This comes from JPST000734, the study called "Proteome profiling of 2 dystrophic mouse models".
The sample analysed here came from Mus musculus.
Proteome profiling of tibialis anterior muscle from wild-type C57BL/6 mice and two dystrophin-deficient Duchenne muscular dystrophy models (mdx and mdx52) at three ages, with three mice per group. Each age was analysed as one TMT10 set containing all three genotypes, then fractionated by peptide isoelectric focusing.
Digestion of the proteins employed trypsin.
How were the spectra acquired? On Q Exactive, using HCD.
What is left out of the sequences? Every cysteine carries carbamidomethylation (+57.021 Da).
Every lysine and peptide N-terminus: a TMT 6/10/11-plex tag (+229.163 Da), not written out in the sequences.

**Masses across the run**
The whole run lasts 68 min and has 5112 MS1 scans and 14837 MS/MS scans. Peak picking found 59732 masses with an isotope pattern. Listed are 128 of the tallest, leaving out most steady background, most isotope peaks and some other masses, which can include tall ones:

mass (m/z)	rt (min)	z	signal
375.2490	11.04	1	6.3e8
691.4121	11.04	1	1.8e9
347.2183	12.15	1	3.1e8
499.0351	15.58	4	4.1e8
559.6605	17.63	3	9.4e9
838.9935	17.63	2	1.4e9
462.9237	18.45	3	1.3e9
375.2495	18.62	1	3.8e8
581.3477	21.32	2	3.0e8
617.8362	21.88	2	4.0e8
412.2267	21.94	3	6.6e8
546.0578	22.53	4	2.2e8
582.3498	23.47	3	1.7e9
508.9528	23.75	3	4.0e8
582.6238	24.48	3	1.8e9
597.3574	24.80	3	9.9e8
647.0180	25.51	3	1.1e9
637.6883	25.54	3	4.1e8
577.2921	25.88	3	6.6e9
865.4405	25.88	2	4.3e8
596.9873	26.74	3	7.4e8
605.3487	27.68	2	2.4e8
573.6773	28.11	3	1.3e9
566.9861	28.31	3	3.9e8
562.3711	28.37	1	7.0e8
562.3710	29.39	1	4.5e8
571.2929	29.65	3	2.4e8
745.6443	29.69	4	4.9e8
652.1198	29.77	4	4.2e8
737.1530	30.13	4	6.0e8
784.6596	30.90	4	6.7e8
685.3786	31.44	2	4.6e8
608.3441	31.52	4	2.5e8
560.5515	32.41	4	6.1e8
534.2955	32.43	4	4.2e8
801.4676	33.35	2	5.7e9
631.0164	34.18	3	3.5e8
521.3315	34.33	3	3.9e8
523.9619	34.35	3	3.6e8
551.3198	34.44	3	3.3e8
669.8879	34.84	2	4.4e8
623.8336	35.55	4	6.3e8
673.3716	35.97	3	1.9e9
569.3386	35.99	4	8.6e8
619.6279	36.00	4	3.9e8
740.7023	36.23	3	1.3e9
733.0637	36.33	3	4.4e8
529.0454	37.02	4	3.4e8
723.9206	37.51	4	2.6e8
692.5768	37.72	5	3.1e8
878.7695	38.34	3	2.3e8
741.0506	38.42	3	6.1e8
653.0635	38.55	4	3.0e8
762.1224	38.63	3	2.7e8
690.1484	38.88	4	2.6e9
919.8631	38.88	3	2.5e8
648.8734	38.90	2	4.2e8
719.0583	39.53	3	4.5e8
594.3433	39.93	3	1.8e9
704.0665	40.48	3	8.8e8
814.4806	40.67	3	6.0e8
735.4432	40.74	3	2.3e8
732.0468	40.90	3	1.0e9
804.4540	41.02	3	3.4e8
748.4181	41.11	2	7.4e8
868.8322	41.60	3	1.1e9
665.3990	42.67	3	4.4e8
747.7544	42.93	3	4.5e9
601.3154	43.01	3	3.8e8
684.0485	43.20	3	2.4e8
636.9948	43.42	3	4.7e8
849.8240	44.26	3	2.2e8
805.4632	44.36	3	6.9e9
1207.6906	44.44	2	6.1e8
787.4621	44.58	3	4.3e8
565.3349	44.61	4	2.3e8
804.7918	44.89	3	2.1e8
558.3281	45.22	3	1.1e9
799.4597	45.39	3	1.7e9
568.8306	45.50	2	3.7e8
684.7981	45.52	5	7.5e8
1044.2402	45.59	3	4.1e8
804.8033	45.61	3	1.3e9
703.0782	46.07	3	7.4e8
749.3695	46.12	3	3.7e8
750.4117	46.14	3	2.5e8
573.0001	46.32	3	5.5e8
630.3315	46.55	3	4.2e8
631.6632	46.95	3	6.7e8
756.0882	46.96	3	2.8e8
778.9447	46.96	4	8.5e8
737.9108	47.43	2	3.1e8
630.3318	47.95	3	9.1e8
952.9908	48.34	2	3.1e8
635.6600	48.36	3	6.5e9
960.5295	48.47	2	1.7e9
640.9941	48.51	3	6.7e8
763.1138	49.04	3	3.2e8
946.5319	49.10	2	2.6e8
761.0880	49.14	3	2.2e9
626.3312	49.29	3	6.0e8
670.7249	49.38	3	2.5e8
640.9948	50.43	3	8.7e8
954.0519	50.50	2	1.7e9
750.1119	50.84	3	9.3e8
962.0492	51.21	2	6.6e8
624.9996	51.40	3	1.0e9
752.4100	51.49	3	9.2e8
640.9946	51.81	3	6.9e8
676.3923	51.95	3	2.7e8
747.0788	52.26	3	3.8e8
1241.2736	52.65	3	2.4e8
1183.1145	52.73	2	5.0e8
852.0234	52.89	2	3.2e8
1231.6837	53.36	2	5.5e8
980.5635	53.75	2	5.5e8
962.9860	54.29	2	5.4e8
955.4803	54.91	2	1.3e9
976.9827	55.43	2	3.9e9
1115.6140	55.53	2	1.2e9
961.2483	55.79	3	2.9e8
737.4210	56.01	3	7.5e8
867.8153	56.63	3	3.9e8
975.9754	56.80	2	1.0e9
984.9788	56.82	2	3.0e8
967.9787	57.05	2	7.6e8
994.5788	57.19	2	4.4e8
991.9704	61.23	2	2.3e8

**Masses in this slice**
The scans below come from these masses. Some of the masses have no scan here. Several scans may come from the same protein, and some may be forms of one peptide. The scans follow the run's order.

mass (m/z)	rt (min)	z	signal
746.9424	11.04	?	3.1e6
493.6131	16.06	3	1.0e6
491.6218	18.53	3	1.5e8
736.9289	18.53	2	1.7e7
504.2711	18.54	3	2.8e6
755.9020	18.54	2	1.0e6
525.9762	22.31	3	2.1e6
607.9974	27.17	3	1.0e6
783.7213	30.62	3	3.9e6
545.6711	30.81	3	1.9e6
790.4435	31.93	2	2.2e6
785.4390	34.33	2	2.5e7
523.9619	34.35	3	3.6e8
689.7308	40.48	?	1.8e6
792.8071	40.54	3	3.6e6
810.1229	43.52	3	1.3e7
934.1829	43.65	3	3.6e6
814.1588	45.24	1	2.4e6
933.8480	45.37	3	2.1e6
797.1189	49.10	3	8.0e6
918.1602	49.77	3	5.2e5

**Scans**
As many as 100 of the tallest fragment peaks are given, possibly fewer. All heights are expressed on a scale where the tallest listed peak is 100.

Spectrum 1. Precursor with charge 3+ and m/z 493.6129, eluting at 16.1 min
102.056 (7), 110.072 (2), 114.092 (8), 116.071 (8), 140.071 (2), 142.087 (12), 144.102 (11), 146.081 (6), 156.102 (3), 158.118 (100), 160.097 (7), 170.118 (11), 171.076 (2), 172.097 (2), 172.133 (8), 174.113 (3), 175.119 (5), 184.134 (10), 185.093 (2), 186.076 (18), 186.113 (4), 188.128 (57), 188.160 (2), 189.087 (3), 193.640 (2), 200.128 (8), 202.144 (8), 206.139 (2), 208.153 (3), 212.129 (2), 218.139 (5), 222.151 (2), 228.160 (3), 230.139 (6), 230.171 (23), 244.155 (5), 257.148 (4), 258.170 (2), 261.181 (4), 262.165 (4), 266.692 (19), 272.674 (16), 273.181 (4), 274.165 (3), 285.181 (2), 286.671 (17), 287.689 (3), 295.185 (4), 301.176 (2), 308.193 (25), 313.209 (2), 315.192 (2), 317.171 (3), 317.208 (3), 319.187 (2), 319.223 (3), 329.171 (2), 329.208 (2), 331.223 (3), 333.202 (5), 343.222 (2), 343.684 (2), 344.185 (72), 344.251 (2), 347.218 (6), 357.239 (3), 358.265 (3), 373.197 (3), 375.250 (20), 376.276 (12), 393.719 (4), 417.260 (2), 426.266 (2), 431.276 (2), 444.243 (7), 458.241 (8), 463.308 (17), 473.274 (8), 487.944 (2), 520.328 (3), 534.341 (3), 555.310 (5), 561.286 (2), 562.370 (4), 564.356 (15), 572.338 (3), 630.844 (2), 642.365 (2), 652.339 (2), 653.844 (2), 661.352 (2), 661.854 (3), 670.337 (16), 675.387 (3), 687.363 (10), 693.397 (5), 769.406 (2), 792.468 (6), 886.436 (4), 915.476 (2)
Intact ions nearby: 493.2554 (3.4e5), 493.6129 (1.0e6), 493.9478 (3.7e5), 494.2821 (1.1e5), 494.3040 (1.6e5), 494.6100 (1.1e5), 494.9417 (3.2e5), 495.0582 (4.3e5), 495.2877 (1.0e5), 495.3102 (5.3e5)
What each peak is:
376.276 y1+ +K
463.308 y2+ +S
564.356 y3+ +T
693.397 y4+ +E
792.468 y5+ +V
193.640 b1++ +R
222.151 b2++ +G
572.338 b3+ +E
286.671 b3++
687.363 b4+ +D
344.185 b4++
393.719 b5++ +V
915.476 b6+ +E
458.241 b6++
358.265 y1-H2O+
274.165 y3-NH3++
675.387 y4-H2O+
426.266 b2-NH3+
555.310 b3-NH3+
670.337 b4-NH3+
769.406 b5-NH3+
102.056 Imm-E
230.171 whole tag
Possible sequences:
1. RGEDVETSK, 99%
Source protein: Endothelial differentiation-related factor 1 (Edf1, Q9JMG1)

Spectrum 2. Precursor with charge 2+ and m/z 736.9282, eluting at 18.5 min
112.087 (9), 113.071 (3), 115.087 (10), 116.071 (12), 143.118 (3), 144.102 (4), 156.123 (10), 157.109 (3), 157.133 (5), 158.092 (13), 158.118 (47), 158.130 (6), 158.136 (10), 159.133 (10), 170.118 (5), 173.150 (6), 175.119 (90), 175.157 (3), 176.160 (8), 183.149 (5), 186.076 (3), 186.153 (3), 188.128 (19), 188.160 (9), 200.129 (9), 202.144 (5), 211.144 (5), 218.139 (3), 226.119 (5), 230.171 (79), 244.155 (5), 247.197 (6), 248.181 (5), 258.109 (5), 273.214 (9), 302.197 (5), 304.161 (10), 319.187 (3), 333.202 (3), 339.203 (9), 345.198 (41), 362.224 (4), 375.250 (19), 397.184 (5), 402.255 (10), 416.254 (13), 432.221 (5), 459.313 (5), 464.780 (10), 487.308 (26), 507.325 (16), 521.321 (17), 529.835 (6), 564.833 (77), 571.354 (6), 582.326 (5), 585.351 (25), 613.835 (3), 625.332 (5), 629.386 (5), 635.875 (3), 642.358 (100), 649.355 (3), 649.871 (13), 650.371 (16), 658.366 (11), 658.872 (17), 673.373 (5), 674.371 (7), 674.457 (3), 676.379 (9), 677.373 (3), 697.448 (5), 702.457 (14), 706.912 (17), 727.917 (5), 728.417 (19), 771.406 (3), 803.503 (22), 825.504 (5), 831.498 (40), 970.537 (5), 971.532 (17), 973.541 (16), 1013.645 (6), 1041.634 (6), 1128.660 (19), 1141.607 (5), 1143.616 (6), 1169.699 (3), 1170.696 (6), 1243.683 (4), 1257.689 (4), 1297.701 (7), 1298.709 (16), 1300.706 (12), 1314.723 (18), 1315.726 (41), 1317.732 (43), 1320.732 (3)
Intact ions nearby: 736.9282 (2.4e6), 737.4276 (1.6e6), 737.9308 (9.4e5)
What each peak is:
175.119 y1+ +R
304.161 y2+ +E
432.221 y3+ +Q
642.358 y5+ +PL
771.406 y6+ +E
1128.660 y7+ +K
564.833 y7++
345.198 b1+ +D
702.457 b2+ +K
831.498 b3+ +E
464.780 b4++ +P
1041.634 b5+ +L
521.321 b5++
1169.699 b6+ +Q
585.351 b6++
649.871 b7++ +E
157.109 y1-H2O+
158.092 y1-NH3+
625.332 y5-NH3+
674.457 a2+
803.503 a3+
1013.645 a5+
727.917 prec-H2O++
728.417 prec-NH3++
183.149 int PL-CO
211.144 int PL
258.109 int QE
339.203 int PLQ
459.313 int KE-CO
487.308 int KE
697.448 int KEPL
112.087 Imm-R-NH3
230.171 whole tag
650.371 b7++ M+1
Possible sequences:
1. DKEPLQER, 99%
Source protein: Myopalladin (Mypn, Q5DTJ9)

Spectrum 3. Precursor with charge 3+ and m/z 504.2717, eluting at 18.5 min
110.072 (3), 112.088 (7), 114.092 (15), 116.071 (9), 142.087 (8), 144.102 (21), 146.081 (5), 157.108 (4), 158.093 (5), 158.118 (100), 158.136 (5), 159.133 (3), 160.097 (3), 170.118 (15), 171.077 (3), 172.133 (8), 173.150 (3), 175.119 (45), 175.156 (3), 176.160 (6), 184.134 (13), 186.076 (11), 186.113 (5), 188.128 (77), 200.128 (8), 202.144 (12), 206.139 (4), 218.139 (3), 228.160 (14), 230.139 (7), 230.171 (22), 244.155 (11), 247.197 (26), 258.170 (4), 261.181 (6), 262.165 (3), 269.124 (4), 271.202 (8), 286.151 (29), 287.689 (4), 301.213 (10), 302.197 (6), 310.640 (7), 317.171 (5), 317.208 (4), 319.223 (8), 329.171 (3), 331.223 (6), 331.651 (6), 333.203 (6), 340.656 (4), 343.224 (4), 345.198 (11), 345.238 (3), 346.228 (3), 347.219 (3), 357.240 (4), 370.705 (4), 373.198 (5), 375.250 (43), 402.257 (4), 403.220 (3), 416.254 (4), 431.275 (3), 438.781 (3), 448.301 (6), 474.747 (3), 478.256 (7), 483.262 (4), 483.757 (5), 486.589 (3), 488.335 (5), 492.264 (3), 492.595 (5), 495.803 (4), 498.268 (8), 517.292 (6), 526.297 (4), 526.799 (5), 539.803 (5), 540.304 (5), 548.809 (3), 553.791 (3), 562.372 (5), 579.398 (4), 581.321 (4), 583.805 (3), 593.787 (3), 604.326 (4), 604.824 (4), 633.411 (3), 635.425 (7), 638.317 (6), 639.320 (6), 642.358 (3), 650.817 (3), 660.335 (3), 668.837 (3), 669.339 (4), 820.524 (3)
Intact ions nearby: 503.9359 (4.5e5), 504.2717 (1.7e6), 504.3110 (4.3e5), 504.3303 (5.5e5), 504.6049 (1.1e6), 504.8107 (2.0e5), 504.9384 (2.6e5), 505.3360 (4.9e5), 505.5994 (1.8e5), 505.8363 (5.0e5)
Compared with scan 2, this peptide measures about 37.95 Da heavier. Recurring here: that scan's b1+, y1+ and y5+. Moved by the same mass, divided by the ion's charge: that scan's b4++ to 483.757, b6++ to 604.326, b7++ to 668.837, y7++ to 583.805.
What each peak is:
175.119 y1+ +R
642.358 y5+
583.805 y7++ +KE[+37.9469]
345.198 b1+ +D
483.757 b4++ +KE[+37.9469]P
604.326 b6++ +LQ
668.837 b7++ +E
157.108 y1-H2O+
158.093 y1-NH3+
286.151 y2-H2O+
343.224 b2-NH3++
474.747 b4-H2O++
660.335 b7-NH3++
317.208 a1+
498.268 prec-H2O+++
112.088 Imm-R-NH3
230.171 whole tag
604.824 b6++ M+1
669.339 b7++ M+1
Possible sequences:
1. DKEPLQER + a calcium ion in place of two protons (+37.947 Da) (site open), 90%
Source protein: Myopalladin (Mypn, Q5DTJ9)

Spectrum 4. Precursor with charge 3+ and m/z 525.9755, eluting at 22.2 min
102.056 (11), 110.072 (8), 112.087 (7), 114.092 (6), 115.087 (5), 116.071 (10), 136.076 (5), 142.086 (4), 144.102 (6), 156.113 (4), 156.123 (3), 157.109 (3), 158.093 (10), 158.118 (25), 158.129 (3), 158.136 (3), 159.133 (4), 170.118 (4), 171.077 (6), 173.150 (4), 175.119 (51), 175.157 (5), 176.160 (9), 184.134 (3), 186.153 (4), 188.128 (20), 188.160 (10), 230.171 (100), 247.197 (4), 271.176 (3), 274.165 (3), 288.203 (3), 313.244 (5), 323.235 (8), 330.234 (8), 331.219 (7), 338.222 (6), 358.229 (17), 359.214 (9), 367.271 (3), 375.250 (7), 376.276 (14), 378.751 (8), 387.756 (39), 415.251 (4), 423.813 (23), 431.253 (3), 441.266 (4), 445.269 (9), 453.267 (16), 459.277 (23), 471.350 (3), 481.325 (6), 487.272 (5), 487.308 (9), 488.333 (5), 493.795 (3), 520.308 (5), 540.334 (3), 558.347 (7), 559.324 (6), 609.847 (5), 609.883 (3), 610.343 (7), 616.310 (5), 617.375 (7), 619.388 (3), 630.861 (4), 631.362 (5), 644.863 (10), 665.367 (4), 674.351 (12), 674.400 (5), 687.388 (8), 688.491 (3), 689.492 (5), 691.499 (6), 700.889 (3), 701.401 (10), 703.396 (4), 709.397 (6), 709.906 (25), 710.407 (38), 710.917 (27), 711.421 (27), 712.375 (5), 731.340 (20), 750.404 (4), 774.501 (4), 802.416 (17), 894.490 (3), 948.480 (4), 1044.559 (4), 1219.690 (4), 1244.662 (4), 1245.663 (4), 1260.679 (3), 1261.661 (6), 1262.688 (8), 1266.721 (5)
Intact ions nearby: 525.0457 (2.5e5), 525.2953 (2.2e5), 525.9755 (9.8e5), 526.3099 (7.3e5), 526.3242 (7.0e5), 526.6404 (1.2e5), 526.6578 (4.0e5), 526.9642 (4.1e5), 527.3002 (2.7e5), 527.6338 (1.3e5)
What each peak is:
175.119 y1+ +R
288.203 y2+ +L
323.235 y3++ +K
774.501 y4+ +E
387.756 y4++
445.269 y5++ +D
559.324 y7++ +VE
609.847 y8++ +T
358.229 b1+ +Q
459.277 b2+ +T
558.347 b3+ +V
687.388 b4+ +E
802.416 b5+ +D
644.863 b7++ +EK
701.401 b8++ +L
157.109 y1-H2O+
158.093 y1-NH3+
271.176 y2-NH3+
378.751 y4-H2O++
441.266 b2-H2O+
540.334 b3-H2O+
330.234 a1+
102.056 Imm-E
112.087 Imm-R-NH3
230.171 whole tag
610.343 y8++ M+1
Possible sequences:
1. QTVEDEKLR, 99%
Source protein: Heat shock-related 70 kDa protein 2 (Hspa2, P17156)

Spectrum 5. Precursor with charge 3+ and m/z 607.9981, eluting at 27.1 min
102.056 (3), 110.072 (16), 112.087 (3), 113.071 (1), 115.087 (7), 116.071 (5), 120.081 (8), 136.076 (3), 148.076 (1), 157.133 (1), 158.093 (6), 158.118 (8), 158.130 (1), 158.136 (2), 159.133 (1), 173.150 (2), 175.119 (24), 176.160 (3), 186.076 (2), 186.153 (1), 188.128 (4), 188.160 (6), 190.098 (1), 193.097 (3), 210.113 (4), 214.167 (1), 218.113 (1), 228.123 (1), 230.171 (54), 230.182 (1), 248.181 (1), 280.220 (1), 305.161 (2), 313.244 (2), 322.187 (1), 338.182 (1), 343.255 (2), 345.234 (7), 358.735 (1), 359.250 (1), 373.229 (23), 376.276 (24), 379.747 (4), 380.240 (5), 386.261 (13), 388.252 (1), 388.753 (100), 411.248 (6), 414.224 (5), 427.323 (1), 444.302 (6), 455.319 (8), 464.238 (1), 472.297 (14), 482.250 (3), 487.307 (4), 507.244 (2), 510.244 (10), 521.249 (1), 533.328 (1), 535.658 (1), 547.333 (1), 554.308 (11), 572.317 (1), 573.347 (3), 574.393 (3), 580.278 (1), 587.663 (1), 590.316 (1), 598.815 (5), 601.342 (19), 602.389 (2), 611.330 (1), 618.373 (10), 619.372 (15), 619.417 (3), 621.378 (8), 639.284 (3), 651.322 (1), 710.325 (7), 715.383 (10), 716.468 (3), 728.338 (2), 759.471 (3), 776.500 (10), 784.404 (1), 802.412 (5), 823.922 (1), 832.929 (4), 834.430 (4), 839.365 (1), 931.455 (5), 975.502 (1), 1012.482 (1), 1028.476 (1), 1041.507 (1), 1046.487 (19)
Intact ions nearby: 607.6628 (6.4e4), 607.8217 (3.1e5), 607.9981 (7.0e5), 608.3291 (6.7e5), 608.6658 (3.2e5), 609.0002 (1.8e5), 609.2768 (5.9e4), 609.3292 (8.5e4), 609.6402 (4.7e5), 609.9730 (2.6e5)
What each peak is:
175.119 y1+ +R
322.187 y2+ +F
776.500 y4+ +PK
388.753 y4++
554.308 y7++ +SED
611.330 y8++ +N
373.229 b1+ +E[+14.0157]
472.297 b2+ +V
601.342 b3+ +E
715.383 b4+ +N
802.412 b5+ +S
931.455 b6+ +E
1046.487 b7+ +D
158.093 y1-NH3+
305.161 y2-NH3+
759.471 y4-NH3+
380.240 y4-NH3++
784.404 b5-H2O+
1028.476 b7-H2O+
345.234 a1+
444.302 a2+
573.347 a3+
427.323 int PK-CO
455.319 int PK
602.389 int PKF
102.056 Imm-E
112.087 Imm-R-NH3
120.081 Imm-F
230.171 whole tag
Possible sequences:
1. E[+14.0157]VENSEDPKFR, 90%
Source protein: Vinculin (Vcl, Q64727)

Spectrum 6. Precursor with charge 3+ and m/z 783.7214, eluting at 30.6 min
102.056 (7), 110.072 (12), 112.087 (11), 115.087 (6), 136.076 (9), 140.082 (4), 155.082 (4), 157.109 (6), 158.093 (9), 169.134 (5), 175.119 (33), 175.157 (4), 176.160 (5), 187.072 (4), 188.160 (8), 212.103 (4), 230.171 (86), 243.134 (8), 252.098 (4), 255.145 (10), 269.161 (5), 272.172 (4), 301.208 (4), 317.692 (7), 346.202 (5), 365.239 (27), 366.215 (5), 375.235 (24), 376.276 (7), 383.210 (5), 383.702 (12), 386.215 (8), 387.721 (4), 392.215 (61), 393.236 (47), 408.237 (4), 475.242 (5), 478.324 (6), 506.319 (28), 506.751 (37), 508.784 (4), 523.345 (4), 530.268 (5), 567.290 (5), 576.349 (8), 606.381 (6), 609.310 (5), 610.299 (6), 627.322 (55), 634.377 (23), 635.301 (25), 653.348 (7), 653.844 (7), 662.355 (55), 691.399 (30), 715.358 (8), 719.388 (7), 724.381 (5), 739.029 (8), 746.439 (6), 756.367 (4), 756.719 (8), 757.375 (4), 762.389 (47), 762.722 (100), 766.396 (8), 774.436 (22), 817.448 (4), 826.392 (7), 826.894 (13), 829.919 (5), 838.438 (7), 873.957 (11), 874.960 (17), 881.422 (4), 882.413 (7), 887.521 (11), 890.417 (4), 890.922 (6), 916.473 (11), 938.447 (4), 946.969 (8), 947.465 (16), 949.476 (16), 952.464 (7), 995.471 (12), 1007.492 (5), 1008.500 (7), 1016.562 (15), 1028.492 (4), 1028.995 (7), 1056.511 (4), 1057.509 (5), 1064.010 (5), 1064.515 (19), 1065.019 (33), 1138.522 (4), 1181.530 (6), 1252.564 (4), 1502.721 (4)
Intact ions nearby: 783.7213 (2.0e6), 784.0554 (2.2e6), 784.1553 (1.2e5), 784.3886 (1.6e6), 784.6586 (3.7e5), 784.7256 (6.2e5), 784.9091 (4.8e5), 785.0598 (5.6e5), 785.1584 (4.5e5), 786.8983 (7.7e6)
What each peak is:
175.119 y1+ +R
272.172 y2+ +P
386.215 y4+ +GG
530.268 y6+ +GS
627.322 y7+ +P
392.215 y8++ +R
506.751 y11++ +GGD
635.301 y14++ +AGE
756.367 y16++ +LE
393.236 b1+ +Y
506.319 b2+ +L
634.377 b3+ +Q
691.399 b4+ +G
838.438 b5+ +M[+15.9949]
157.109 y1-H2O+
158.093 y1-NH3+
255.145 y2-NH3+
609.310 y7-H2O+
610.299 y7-NH3+
766.396 y8-NH3+
383.210 y8-H2O++
383.702 y8-NH3++
881.422 y9-NH3+
938.447 y10-NH3+
995.471 y11-NH3+
1181.530 y13-NH3+
1252.564 y14-NH3+
774.436 b5-CH4SO+
887.521 b6-CH4SO+
1016.562 b7-CH4SO+
365.239 a1+
478.324 a2+
606.381 a3+
762.389 prec-CH4SO+++
212.103 int GGP
102.056 Imm-E
112.087 Imm-R-NH3
136.076 Imm-Y
230.171 whole tag
762.722 prec-CH4SO+++ M+1
Possible sequences:
1. YLQGM[+15.9949]LEAGEGGDRPGSGGPR, 99%
Source protein: PDZ and LIM domain protein 4 (Pdlim4, P70271)

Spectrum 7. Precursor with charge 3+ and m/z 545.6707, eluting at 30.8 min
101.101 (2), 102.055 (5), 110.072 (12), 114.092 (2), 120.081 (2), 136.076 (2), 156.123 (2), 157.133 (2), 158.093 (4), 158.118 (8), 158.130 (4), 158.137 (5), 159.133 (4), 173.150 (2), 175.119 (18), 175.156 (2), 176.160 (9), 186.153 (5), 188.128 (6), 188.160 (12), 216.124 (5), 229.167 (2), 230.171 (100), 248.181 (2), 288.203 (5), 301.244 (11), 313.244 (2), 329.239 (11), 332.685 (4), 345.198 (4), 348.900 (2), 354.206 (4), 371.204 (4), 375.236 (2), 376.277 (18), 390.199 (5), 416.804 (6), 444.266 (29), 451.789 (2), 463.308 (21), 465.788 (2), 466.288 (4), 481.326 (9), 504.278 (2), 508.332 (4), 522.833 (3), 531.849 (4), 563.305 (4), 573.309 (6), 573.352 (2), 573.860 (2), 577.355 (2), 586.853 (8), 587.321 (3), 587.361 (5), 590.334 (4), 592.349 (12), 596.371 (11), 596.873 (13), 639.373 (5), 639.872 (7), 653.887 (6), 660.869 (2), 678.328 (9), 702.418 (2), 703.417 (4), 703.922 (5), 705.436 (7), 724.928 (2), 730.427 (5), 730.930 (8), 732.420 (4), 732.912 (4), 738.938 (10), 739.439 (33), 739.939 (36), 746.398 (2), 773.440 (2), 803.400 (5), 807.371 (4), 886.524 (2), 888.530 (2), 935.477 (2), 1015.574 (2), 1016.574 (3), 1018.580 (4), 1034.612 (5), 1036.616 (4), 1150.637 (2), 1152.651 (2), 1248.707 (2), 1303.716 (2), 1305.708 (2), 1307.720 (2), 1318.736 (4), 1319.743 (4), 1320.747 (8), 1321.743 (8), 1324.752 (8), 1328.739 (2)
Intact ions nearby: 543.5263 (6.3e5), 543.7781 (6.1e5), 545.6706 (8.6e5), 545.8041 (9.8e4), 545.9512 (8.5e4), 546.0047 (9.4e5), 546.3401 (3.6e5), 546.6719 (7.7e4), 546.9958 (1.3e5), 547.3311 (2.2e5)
What each peak is:
376.277 y1+ +K
463.308 y2+ +S
592.349 y3+ +E
705.436 y4+ +L
531.849 y5++ +K
596.371 y6++ +E
653.887 y7++ +D
329.239 b1+ +V
444.266 b2+ +D
573.309 b3+ +E
465.788 b4++ +K
586.853 b6++ +LE
587.361 y6-H2O++
301.244 a1+
102.055 Imm-E
230.171 whole tag
596.873 y6++ M+1
Possible sequences:
1. VDEKLESK, 99%
Source protein: Ribosome quality control complex subunit NEMF (Nemf, Q8CCP0)

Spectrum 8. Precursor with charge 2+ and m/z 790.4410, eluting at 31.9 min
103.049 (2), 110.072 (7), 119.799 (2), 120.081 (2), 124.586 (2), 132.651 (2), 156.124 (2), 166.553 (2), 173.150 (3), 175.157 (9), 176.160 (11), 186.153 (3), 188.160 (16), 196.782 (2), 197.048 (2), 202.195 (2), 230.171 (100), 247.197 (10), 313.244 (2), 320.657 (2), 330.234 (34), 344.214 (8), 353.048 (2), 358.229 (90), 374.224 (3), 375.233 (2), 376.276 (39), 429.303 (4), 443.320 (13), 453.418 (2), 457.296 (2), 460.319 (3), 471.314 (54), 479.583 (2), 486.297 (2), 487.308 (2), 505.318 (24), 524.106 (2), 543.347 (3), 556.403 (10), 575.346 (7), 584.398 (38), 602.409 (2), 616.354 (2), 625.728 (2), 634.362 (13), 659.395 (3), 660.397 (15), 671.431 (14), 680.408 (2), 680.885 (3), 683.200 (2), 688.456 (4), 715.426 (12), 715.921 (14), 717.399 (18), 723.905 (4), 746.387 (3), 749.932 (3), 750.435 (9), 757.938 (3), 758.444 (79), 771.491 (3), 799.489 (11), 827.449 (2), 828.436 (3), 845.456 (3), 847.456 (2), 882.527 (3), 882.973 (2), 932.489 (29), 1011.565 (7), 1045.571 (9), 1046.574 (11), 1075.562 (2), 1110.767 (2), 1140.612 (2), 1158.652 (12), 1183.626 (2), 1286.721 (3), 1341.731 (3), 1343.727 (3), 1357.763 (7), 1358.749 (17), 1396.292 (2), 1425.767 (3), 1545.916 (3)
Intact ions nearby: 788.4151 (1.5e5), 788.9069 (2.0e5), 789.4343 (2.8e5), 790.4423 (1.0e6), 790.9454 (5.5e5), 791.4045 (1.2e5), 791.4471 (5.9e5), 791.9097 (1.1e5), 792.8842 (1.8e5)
What each peak is:
376.276 y1+ +K
505.318 y2+ +E
634.362 y3+ +E
358.229 b1+ +Q
471.314 b2+ +L
584.398 b3+ +L
671.431 b4+ +S
799.489 b5+ +Q
1075.562 b7+ +M[+15.9949]E
487.308 y2-H2O+
616.354 y3-H2O+
717.399 y4-CH4SO+
845.456 y5-CH4SO+
932.489 y6-CH4SO+
1045.571 y7-CH4SO+
1158.652 y8-CH4SO+
882.527 b6-CH4SO+
1011.565 b7-CH4SO+
1140.612 b8-CH4SO+
330.234 a1+
443.320 a2+
556.403 a3+
771.491 a5+
758.444 prec-CH4SO++
230.171 whole tag
1046.574 y7-CH4SO+ M+1
Possible sequences:
1. QLLSQM[+15.9949]EEK, 99%
Source protein: Golgin subfamily A member 4 (Golga4, Q91VW5)

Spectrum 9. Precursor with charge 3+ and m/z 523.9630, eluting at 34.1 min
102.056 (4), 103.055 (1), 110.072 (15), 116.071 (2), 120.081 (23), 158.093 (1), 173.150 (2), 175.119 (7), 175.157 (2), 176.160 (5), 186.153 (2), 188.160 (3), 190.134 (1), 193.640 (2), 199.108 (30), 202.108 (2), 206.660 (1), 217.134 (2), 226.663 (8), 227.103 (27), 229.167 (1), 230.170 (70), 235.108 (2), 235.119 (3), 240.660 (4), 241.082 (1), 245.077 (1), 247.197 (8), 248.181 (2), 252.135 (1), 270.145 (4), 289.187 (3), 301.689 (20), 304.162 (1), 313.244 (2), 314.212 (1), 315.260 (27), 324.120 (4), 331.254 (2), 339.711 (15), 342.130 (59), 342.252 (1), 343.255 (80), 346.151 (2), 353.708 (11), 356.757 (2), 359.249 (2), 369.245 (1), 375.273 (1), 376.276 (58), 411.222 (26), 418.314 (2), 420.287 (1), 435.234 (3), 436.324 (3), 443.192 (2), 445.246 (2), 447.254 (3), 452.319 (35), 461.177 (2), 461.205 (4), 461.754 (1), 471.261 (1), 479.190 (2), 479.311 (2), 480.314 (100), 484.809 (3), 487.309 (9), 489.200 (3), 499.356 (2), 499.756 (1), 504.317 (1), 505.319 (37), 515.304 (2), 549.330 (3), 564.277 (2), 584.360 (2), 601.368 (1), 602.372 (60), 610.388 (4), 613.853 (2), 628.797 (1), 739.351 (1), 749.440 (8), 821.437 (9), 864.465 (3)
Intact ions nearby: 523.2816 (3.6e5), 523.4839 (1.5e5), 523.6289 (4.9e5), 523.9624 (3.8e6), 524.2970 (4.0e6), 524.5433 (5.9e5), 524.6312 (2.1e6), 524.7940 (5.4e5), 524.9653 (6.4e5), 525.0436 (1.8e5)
What each peak is:
376.276 y1+ +K
505.319 y2+ +E
602.372 y3+ +P
301.689 y3++
749.440 y4+ +F
864.465 y5+ +D
343.255 b1+ +L
480.314 b2+ +H
240.660 b2++
289.187 b3++ +P
353.708 b4++ +E
821.437 b5+ +D
411.222 b5++
359.249 y1-NH3+
487.309 y2-H2O+
584.360 y3-H2O+
315.260 a1+
452.319 a2+
199.108 int PE-CO
227.103 int PE
235.119 int HP
245.077 int ED
324.120 int PED-H2O
342.130 int PED
479.190 int HPED
489.200 int PEDF
102.056 Imm-E
110.072 Imm-H
120.081 Imm-F
230.170 whole tag
Possible sequences:
1. LHPEDFPEK, 99%
Source protein: NADH dehydrogenase [ubiquinone] 1 subunit C2 (Ndufc2, Q9CQ54)

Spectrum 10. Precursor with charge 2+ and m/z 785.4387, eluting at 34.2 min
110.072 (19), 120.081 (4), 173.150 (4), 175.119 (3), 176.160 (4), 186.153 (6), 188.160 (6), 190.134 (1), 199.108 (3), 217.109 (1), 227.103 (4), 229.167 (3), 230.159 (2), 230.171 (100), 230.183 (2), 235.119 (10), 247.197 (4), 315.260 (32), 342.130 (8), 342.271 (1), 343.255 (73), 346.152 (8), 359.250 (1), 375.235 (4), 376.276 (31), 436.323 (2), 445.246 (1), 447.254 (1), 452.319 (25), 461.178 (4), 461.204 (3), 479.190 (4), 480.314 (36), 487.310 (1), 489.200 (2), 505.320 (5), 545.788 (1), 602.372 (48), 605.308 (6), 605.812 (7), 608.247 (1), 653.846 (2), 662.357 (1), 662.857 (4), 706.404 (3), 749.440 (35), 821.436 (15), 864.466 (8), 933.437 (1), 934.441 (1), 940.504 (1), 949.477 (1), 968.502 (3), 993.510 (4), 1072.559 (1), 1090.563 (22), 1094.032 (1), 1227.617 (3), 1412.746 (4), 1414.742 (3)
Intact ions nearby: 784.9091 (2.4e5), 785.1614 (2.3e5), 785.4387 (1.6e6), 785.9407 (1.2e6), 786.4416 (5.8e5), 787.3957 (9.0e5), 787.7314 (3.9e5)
Same neutral mass as scan 9, in a different charge state and at about the same time. Recurring here: that scan's b1+, b2+, b5+, y1+, y2+, y3+, y4+ and y5+.
What each peak is:
376.276 y1+ +K
505.320 y2+ +E
602.372 y3+ +P
749.440 y4+ +F
864.466 y5+ +D
993.510 y6+ +E
1090.563 y7+ +P
545.788 y7++
1227.617 y8+ +H
343.255 b1+ +L
480.314 b2+ +H
706.404 b4+ +PE
821.436 b5+ +D
968.502 b6+ +F
359.250 y1-NH3+
487.310 y2-H2O+
1072.559 y7-H2O+
605.308 y8-H2O++
315.260 a1+
452.319 a2+
940.504 a6+
199.108 int PE-CO
227.103 int PE
235.119 int HP
342.130 int PED
479.190 int HPED
489.200 int PEDF
110.072 Imm-H
120.081 Imm-F
230.171 whole tag
605.812 y8-H2O++ M+1
Possible sequences:
1. LHPEDFPEK, 99%
Source protein: NADH dehydrogenase [ubiquinone] 1 subunit C2 (Ndufc2, Q9CQ54)

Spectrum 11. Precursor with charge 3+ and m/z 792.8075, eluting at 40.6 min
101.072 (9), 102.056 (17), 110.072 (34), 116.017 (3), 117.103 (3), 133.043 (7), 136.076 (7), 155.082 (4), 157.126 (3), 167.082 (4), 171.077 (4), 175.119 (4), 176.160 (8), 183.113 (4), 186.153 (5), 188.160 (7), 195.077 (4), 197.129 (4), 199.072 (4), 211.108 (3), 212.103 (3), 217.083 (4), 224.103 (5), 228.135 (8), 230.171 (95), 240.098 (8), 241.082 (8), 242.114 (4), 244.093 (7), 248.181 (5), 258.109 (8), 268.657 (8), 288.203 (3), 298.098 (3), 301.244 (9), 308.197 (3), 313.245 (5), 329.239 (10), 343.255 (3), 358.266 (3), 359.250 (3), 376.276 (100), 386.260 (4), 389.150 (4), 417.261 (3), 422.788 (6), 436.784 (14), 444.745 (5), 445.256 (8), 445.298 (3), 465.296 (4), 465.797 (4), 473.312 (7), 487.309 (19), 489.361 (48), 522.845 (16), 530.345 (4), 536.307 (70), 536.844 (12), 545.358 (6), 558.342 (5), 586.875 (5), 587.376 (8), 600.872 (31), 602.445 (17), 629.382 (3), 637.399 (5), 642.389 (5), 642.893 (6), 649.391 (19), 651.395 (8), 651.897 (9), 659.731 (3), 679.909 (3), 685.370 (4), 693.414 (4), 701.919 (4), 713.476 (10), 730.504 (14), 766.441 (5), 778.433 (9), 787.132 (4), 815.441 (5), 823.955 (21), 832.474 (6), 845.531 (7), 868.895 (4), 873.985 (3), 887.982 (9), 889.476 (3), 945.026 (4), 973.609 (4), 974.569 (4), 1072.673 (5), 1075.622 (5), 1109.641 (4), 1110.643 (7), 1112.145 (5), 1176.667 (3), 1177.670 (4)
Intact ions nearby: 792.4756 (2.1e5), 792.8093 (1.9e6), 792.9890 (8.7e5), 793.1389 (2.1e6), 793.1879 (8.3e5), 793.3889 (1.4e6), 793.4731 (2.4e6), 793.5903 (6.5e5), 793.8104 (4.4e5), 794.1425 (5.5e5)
What each peak is:
376.276 y1+ +K
489.361 y2+ +L
602.445 y3+ +I
730.504 y4+ +Q
845.531 y5+ +D
974.569 y6+ +E
1075.622 y7+ +T
1176.667 y8+ +T
329.239 b1+ +V
386.260 b2+ +G
436.784 b4++ +KE
973.609 b5+ +T
487.309 b5++
1072.673 b6+ +V
536.844 b6++
600.872 b7++ +Q
651.395 b8++ +T
701.919 b9++ +T
766.441 b10++ +E
823.955 b11++ +D
887.982 b12++ +Q
359.250 y1-NH3+
713.476 y4-NH3+
642.389 b8-H2O++
815.441 b11-NH3++
301.244 a1+
358.266 a2+
787.132 prec-NH3+++
228.135 int VQ
244.093 int DQ
101.072 Imm-Q
102.056 Imm-E
230.171 whole tag
642.893 b8-H2O++ M+1
651.897 b8++ M+1
1177.670 y8+ M+1
Possible sequences:
1. VGKETVQTTEDQILK, 99%
Source protein: Vinculin (Vcl, Q64727)

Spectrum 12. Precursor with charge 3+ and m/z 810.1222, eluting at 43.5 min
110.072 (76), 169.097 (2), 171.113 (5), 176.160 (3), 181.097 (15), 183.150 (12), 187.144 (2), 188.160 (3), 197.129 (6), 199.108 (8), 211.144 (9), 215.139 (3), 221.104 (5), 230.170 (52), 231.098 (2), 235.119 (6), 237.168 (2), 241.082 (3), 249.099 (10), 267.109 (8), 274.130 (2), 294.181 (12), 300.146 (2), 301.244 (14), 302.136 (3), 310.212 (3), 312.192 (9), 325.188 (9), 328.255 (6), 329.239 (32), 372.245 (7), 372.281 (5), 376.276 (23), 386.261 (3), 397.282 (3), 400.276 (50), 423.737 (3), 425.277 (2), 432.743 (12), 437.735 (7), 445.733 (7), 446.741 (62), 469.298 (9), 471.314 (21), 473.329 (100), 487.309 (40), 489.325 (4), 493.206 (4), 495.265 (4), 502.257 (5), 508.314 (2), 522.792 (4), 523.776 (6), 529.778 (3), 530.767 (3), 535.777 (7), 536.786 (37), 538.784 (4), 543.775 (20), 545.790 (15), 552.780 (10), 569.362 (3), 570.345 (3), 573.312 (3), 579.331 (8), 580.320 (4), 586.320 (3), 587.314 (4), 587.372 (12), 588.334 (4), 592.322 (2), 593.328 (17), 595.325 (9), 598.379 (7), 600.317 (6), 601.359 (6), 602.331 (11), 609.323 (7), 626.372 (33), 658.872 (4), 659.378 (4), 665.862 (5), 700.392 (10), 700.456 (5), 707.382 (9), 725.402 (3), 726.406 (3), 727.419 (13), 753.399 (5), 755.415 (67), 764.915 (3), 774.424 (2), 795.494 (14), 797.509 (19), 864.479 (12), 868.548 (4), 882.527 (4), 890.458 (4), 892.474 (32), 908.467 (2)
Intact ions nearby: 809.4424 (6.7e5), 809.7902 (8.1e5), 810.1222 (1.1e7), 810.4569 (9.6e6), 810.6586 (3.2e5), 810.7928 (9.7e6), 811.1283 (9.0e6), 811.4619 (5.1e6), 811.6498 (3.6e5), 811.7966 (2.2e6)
What each peak is:
376.276 y1+ +K
473.329 y2+ +P
237.168 y2++
587.372 y3+ +N
700.456 y4+ +L
797.509 y5+ +P
868.548 y6+ +A
329.239 b1+ +V
400.276 b2+ +A
626.372 b4+ +PE
755.415 b5+ +E
892.474 b6+ +H
446.741 b6++
495.265 b7++ +P
552.780 b8++ +D
609.323 b9++ +L
665.862 b10++ +L
569.362 y3-H2O+
570.345 y3-NH3+
437.735 b6-H2O++
543.775 b8-H2O++
600.317 b9-H2O++
707.382 b11-H2O++
301.244 a1+
372.281 a2+
598.379 a4+
727.419 a5+
864.479 a6+
169.097 int AP
183.150 int PL-CO
187.144 int LT-CO
197.129 int LT-H2O
211.144 int PL
215.139 int LT
231.098 int TE
235.119 int HP
249.099 int EH-H2O
267.109 int EH
302.136 int TEA
325.188 int PLN
493.206 int PEEH
110.072 Imm-H
230.170 whole tag
Possible sequences:
1. VAPEEHPDLLTEAPLNPK, 75%

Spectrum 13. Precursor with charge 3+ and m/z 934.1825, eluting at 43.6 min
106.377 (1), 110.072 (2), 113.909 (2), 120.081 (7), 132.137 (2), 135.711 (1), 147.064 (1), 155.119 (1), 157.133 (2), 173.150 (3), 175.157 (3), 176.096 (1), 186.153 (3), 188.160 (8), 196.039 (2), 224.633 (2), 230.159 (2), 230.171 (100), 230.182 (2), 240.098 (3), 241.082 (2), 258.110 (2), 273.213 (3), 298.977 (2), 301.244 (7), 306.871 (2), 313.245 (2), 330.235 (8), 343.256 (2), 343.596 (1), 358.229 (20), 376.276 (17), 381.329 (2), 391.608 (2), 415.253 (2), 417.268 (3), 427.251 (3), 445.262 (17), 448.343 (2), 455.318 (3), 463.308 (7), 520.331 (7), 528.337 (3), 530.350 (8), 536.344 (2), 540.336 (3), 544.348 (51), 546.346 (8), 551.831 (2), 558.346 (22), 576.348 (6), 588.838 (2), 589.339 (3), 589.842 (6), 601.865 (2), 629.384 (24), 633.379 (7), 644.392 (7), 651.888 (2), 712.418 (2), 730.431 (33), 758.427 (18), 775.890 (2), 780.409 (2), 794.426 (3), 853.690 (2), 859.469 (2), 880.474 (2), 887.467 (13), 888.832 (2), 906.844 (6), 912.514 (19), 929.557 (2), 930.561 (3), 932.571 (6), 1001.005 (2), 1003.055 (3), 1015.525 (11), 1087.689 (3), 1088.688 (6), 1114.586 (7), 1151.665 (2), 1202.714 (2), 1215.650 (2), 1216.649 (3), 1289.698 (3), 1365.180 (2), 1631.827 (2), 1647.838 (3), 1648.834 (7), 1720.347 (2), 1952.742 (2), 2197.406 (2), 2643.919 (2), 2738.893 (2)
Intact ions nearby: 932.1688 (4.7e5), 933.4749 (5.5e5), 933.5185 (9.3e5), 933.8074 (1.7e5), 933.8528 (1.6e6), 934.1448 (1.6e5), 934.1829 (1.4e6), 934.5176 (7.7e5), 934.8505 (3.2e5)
What each peak is:
376.276 y1+ +K
463.308 y2+ +S
794.426 y5+ +PSM[+15.9949]
576.348 y6++ +K
358.229 b1+ +Q
445.262 b2+ +S
558.346 b3+ +L
629.384 b4+ +A
758.427 b5+ +E
887.467 b6+ +E
1015.525 b7+ +Q
1114.586 b8+ +V
1215.650 b9+ +T
1647.838 b13+
1003.055 b14++ +K
546.346 y3-CH4SO+
633.379 y4-CH4SO+
1087.689 y6-CH4SO+
544.348 y6-CH4SO++
1202.714 y7-CH4SO+
427.251 b2-H2O+
540.336 b3-H2O+
330.235 a1+
417.268 a2+
530.350 a3+
730.431 a5+
859.469 a6+
120.081 Imm-F
230.171 whole tag
1088.688 y6-CH4SO+ M+1
1216.649 b9+ M+1
1648.834 b13+ M+1
Possible sequences:
1. QSLAEEQVTAFVN[+0.9840]KPSM[+15.9949]SK with an M+2 precursor, 90%
Source protein: Junctophilin-1 (Jph1, Q9ET80)

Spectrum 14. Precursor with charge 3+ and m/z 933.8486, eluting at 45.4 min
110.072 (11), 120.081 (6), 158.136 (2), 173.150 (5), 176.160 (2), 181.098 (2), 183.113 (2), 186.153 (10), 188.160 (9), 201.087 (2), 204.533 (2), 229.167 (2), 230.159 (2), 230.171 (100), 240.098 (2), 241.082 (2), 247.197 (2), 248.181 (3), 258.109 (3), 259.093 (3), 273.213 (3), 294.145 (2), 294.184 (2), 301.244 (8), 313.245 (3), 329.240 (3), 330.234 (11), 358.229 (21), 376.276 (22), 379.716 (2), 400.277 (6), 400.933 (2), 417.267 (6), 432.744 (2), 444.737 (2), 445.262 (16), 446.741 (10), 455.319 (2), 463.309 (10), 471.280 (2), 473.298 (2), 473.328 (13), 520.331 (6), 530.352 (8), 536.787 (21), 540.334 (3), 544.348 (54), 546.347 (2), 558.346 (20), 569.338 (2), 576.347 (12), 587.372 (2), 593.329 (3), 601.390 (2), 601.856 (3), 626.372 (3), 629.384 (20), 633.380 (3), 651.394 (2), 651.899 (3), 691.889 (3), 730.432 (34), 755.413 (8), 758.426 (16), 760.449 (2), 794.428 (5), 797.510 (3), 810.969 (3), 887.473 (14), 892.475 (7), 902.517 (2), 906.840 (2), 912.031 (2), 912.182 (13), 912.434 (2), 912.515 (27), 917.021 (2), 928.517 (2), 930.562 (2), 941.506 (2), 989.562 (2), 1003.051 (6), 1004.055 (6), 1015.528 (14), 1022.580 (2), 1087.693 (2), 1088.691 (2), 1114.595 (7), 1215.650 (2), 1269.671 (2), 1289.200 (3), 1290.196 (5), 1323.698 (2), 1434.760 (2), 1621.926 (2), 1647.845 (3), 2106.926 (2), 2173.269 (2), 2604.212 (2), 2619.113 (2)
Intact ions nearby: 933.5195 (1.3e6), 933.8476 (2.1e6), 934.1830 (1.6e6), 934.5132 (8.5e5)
What each peak is:
376.276 y1+ +K
463.309 y2+ +S
794.428 y5+ +PSM[+15.9949]
576.347 y6++ +K
358.229 b1+ +Q
445.262 b2+ +S
558.346 b3+ +L
629.384 b4+ +A
758.426 b5+ +E
887.473 b6+ +E
1015.528 b7+ +Q
1114.595 b8+ +V
1215.650 b9+ +T
1647.845 b13+
1003.051 b14++ +K
546.347 y3-CH4SO+
633.380 y4-CH4SO+
1087.693 y6-CH4SO+
544.348 y6-CH4SO++
540.334 b3-H2O+
330.234 a1+
417.267 a2+
530.352 a3+
601.390 a4+
730.432 a5+
912.182 prec-CH4SO+++
120.081 Imm-F
230.171 whole tag
912.515 prec-CH4SO+++ M+1
1088.691 y6-CH4SO+ M+1
Possible sequences:
1. QSLAEEQVTAFVN[+0.9840]KPSM[+15.9949]SK with an M+1 precursor, 90%
Source protein: Junctophilin-1 (Jph1, Q9ET80)

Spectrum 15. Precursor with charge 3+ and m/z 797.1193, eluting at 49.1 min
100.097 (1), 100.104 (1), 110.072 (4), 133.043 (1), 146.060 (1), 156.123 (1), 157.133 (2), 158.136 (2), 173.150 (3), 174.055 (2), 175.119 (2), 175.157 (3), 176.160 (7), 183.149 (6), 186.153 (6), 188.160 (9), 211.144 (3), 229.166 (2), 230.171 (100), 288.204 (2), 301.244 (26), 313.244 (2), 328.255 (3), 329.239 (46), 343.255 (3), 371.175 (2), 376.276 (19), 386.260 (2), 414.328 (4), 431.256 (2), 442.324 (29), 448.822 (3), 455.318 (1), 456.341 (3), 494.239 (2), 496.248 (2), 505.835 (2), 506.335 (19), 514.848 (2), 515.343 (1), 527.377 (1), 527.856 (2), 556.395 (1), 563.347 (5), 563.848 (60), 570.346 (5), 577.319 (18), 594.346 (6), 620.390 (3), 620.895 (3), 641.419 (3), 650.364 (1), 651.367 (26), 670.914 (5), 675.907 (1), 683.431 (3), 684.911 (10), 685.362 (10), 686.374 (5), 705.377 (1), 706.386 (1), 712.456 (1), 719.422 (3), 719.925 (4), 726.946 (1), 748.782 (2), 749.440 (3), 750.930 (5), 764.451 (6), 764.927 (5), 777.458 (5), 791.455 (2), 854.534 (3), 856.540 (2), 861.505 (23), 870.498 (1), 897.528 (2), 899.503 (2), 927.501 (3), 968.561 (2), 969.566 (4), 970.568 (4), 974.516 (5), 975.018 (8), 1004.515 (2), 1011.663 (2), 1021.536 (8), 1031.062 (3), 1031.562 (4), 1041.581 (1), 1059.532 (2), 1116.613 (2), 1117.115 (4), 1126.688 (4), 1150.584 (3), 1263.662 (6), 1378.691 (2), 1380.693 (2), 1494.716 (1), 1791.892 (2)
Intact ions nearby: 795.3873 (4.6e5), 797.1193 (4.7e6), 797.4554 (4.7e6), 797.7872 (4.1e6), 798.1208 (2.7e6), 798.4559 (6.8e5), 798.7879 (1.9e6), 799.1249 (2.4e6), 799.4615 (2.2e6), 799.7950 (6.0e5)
What each peak is:
376.276 y1+ +K
594.346 y2+ +W[+31.9898]
651.367 y3+ +G
764.451 y4+ +L
861.505 y5+ +P
431.256 y5++
1021.536 y6+ +C
1150.584 y7+ +E
1263.662 y8+ +I
1378.691 y9+ +D
974.516 y12++ +PKD
1031.062 y13++ +L
329.239 b1+ +V
442.324 b2+ +L
448.822 b4++ +PK
1011.663 b5+ +D
506.335 b5++
1126.688 b6+ +D
563.848 b6++
620.390 b7++ +I
684.911 b8++ +E
764.927 b9++ +C
577.319 y2-NH3+
1004.515 y6-NH3+
675.907 b8-H2O++
301.244 a1+
414.328 a2+
183.149 int LP-CO
211.144 int LP
371.175 int CPL
455.318 int PK
570.346 int PKD
683.431 int LPKD
927.501 int PKDDIE
133.043 Imm-C(cam)
230.171 whole tag
620.895 b7++ M+1
975.018 y12++ M+1
1031.562 y13++ M+1
Possible sequences:
1. VLPKDDIECPLGW[+31.9898]K, 90%
Source protein: Dysferlin (Dysf, Q9ESD7)

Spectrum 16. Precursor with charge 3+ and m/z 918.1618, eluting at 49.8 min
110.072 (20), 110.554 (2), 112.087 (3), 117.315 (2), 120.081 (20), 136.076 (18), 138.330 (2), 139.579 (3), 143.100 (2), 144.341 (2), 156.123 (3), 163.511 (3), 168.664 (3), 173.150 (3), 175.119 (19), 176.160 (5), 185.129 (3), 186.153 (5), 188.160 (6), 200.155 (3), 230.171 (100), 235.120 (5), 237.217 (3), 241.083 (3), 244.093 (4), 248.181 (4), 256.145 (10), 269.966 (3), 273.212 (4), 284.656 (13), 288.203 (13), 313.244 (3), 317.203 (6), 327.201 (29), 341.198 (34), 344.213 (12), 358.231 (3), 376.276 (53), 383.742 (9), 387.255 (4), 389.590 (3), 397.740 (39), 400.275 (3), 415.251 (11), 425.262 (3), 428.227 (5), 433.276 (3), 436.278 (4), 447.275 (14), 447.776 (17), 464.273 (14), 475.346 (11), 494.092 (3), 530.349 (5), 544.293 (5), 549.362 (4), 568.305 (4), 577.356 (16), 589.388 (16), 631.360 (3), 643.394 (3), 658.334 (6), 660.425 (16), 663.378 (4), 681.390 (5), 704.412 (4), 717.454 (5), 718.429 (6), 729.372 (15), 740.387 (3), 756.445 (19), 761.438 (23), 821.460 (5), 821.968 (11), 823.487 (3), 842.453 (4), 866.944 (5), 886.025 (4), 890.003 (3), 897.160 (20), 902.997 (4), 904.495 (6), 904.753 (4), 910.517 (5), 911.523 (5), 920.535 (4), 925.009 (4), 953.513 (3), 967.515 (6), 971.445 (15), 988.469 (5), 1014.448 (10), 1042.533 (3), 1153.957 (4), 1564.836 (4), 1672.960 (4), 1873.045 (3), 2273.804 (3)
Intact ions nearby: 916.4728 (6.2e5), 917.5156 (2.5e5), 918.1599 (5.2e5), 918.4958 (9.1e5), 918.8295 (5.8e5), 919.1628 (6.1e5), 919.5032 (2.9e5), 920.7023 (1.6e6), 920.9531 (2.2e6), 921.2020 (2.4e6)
What each peak is:
376.276 y1+ +K
475.346 y2+ +V
589.388 y3+ +N
660.425 y4+ +A
823.487 y5+ +Y
910.517 y6+ +S
358.231 b2+ +GA
256.145 b3++ +H[+15.9949]
568.305 b4+ +G
284.656 b4++
681.390 b5+ +I
341.198 b5++
397.740 b6++ +I
447.275 b7++ +V
643.394 y4-NH3+
663.378 b5-H2O+
110.072 Imm-H
136.076 Imm-Y
230.171 whole tag
911.523 y6+ M+1
Possible sequences:
1. GAH[+15.9949]GIIVVYDVTDQESYANVK, 90%
Source protein: Ras-related protein Rab-1B (Rab1b, Q9D1G1)

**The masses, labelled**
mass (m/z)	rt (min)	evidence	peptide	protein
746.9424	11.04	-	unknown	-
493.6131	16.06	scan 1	RGEDVETSK	Edf1
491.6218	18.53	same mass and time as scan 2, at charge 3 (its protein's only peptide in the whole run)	DKEPLQER	Mypn (rests on one peptide)
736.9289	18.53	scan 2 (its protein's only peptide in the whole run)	DKEPLQER	Mypn (rests on one peptide)
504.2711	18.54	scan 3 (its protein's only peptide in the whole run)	DKEPLQER, carrying a calcium ion in place of two protons (+37.947 Da) at an undetermined site	Mypn (rests on one peptide)
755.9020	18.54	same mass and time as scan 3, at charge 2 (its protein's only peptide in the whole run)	DKEPLQER and a calcium ion in place of two protons (+37.947 Da), position not fixed by the fragments	Mypn (rests on one peptide)
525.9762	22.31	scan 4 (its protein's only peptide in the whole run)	QTVEDEKLR	Hspa2 (rests on one peptide)
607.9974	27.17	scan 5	E[+14.0157]VENSEDPKFR	Vcl
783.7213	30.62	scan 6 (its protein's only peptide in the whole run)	YLQGM[+15.9949]LEAGEGGDRPGSGGPR	Pdlim4 (rests on one peptide)
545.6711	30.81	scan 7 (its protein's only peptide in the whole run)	VDEKLESK	Nemf (rests on one peptide)
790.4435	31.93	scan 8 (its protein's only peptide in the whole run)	QLLSQM[+15.9949]EEK	Golga4 (rests on one peptide)
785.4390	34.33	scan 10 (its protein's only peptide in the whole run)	LHPEDFPEK	Ndufc2 (rests on one peptide)
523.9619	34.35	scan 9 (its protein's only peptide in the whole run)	LHPEDFPEK	Ndufc2 (rests on one peptide)
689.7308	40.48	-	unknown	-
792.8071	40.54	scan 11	VGKETVQTTEDQILK	Vcl
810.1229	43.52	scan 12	VAPEEHPDLLTEAPLNPK (uncertain)	-
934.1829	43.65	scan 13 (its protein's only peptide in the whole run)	QSLAEEQVTAFVN[+0.9840]KPSM[+15.9949]SK with an M+2 precursor	Jph1 (rests on one peptide)
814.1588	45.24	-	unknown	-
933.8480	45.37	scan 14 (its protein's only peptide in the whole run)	QSLAEEQVTAFVN[+0.9840]KPSM[+15.9949]SK with an M+1 precursor	Jph1 (rests on one peptide)
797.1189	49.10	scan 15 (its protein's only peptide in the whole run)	VLPKDDIECPLGW[+31.9898]K	Dysf (rests on one peptide)
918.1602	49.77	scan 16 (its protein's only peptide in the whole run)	GAH[+15.9949]GIIVVYDVTDQESYANVK	Rab1b (rests on one peptide)

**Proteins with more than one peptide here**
- Scans 5 and 11: 2 peptides of Vinculin (Vcl, Q64727). These scans cover residues 57-71 and 770-780 of its 1066 residues.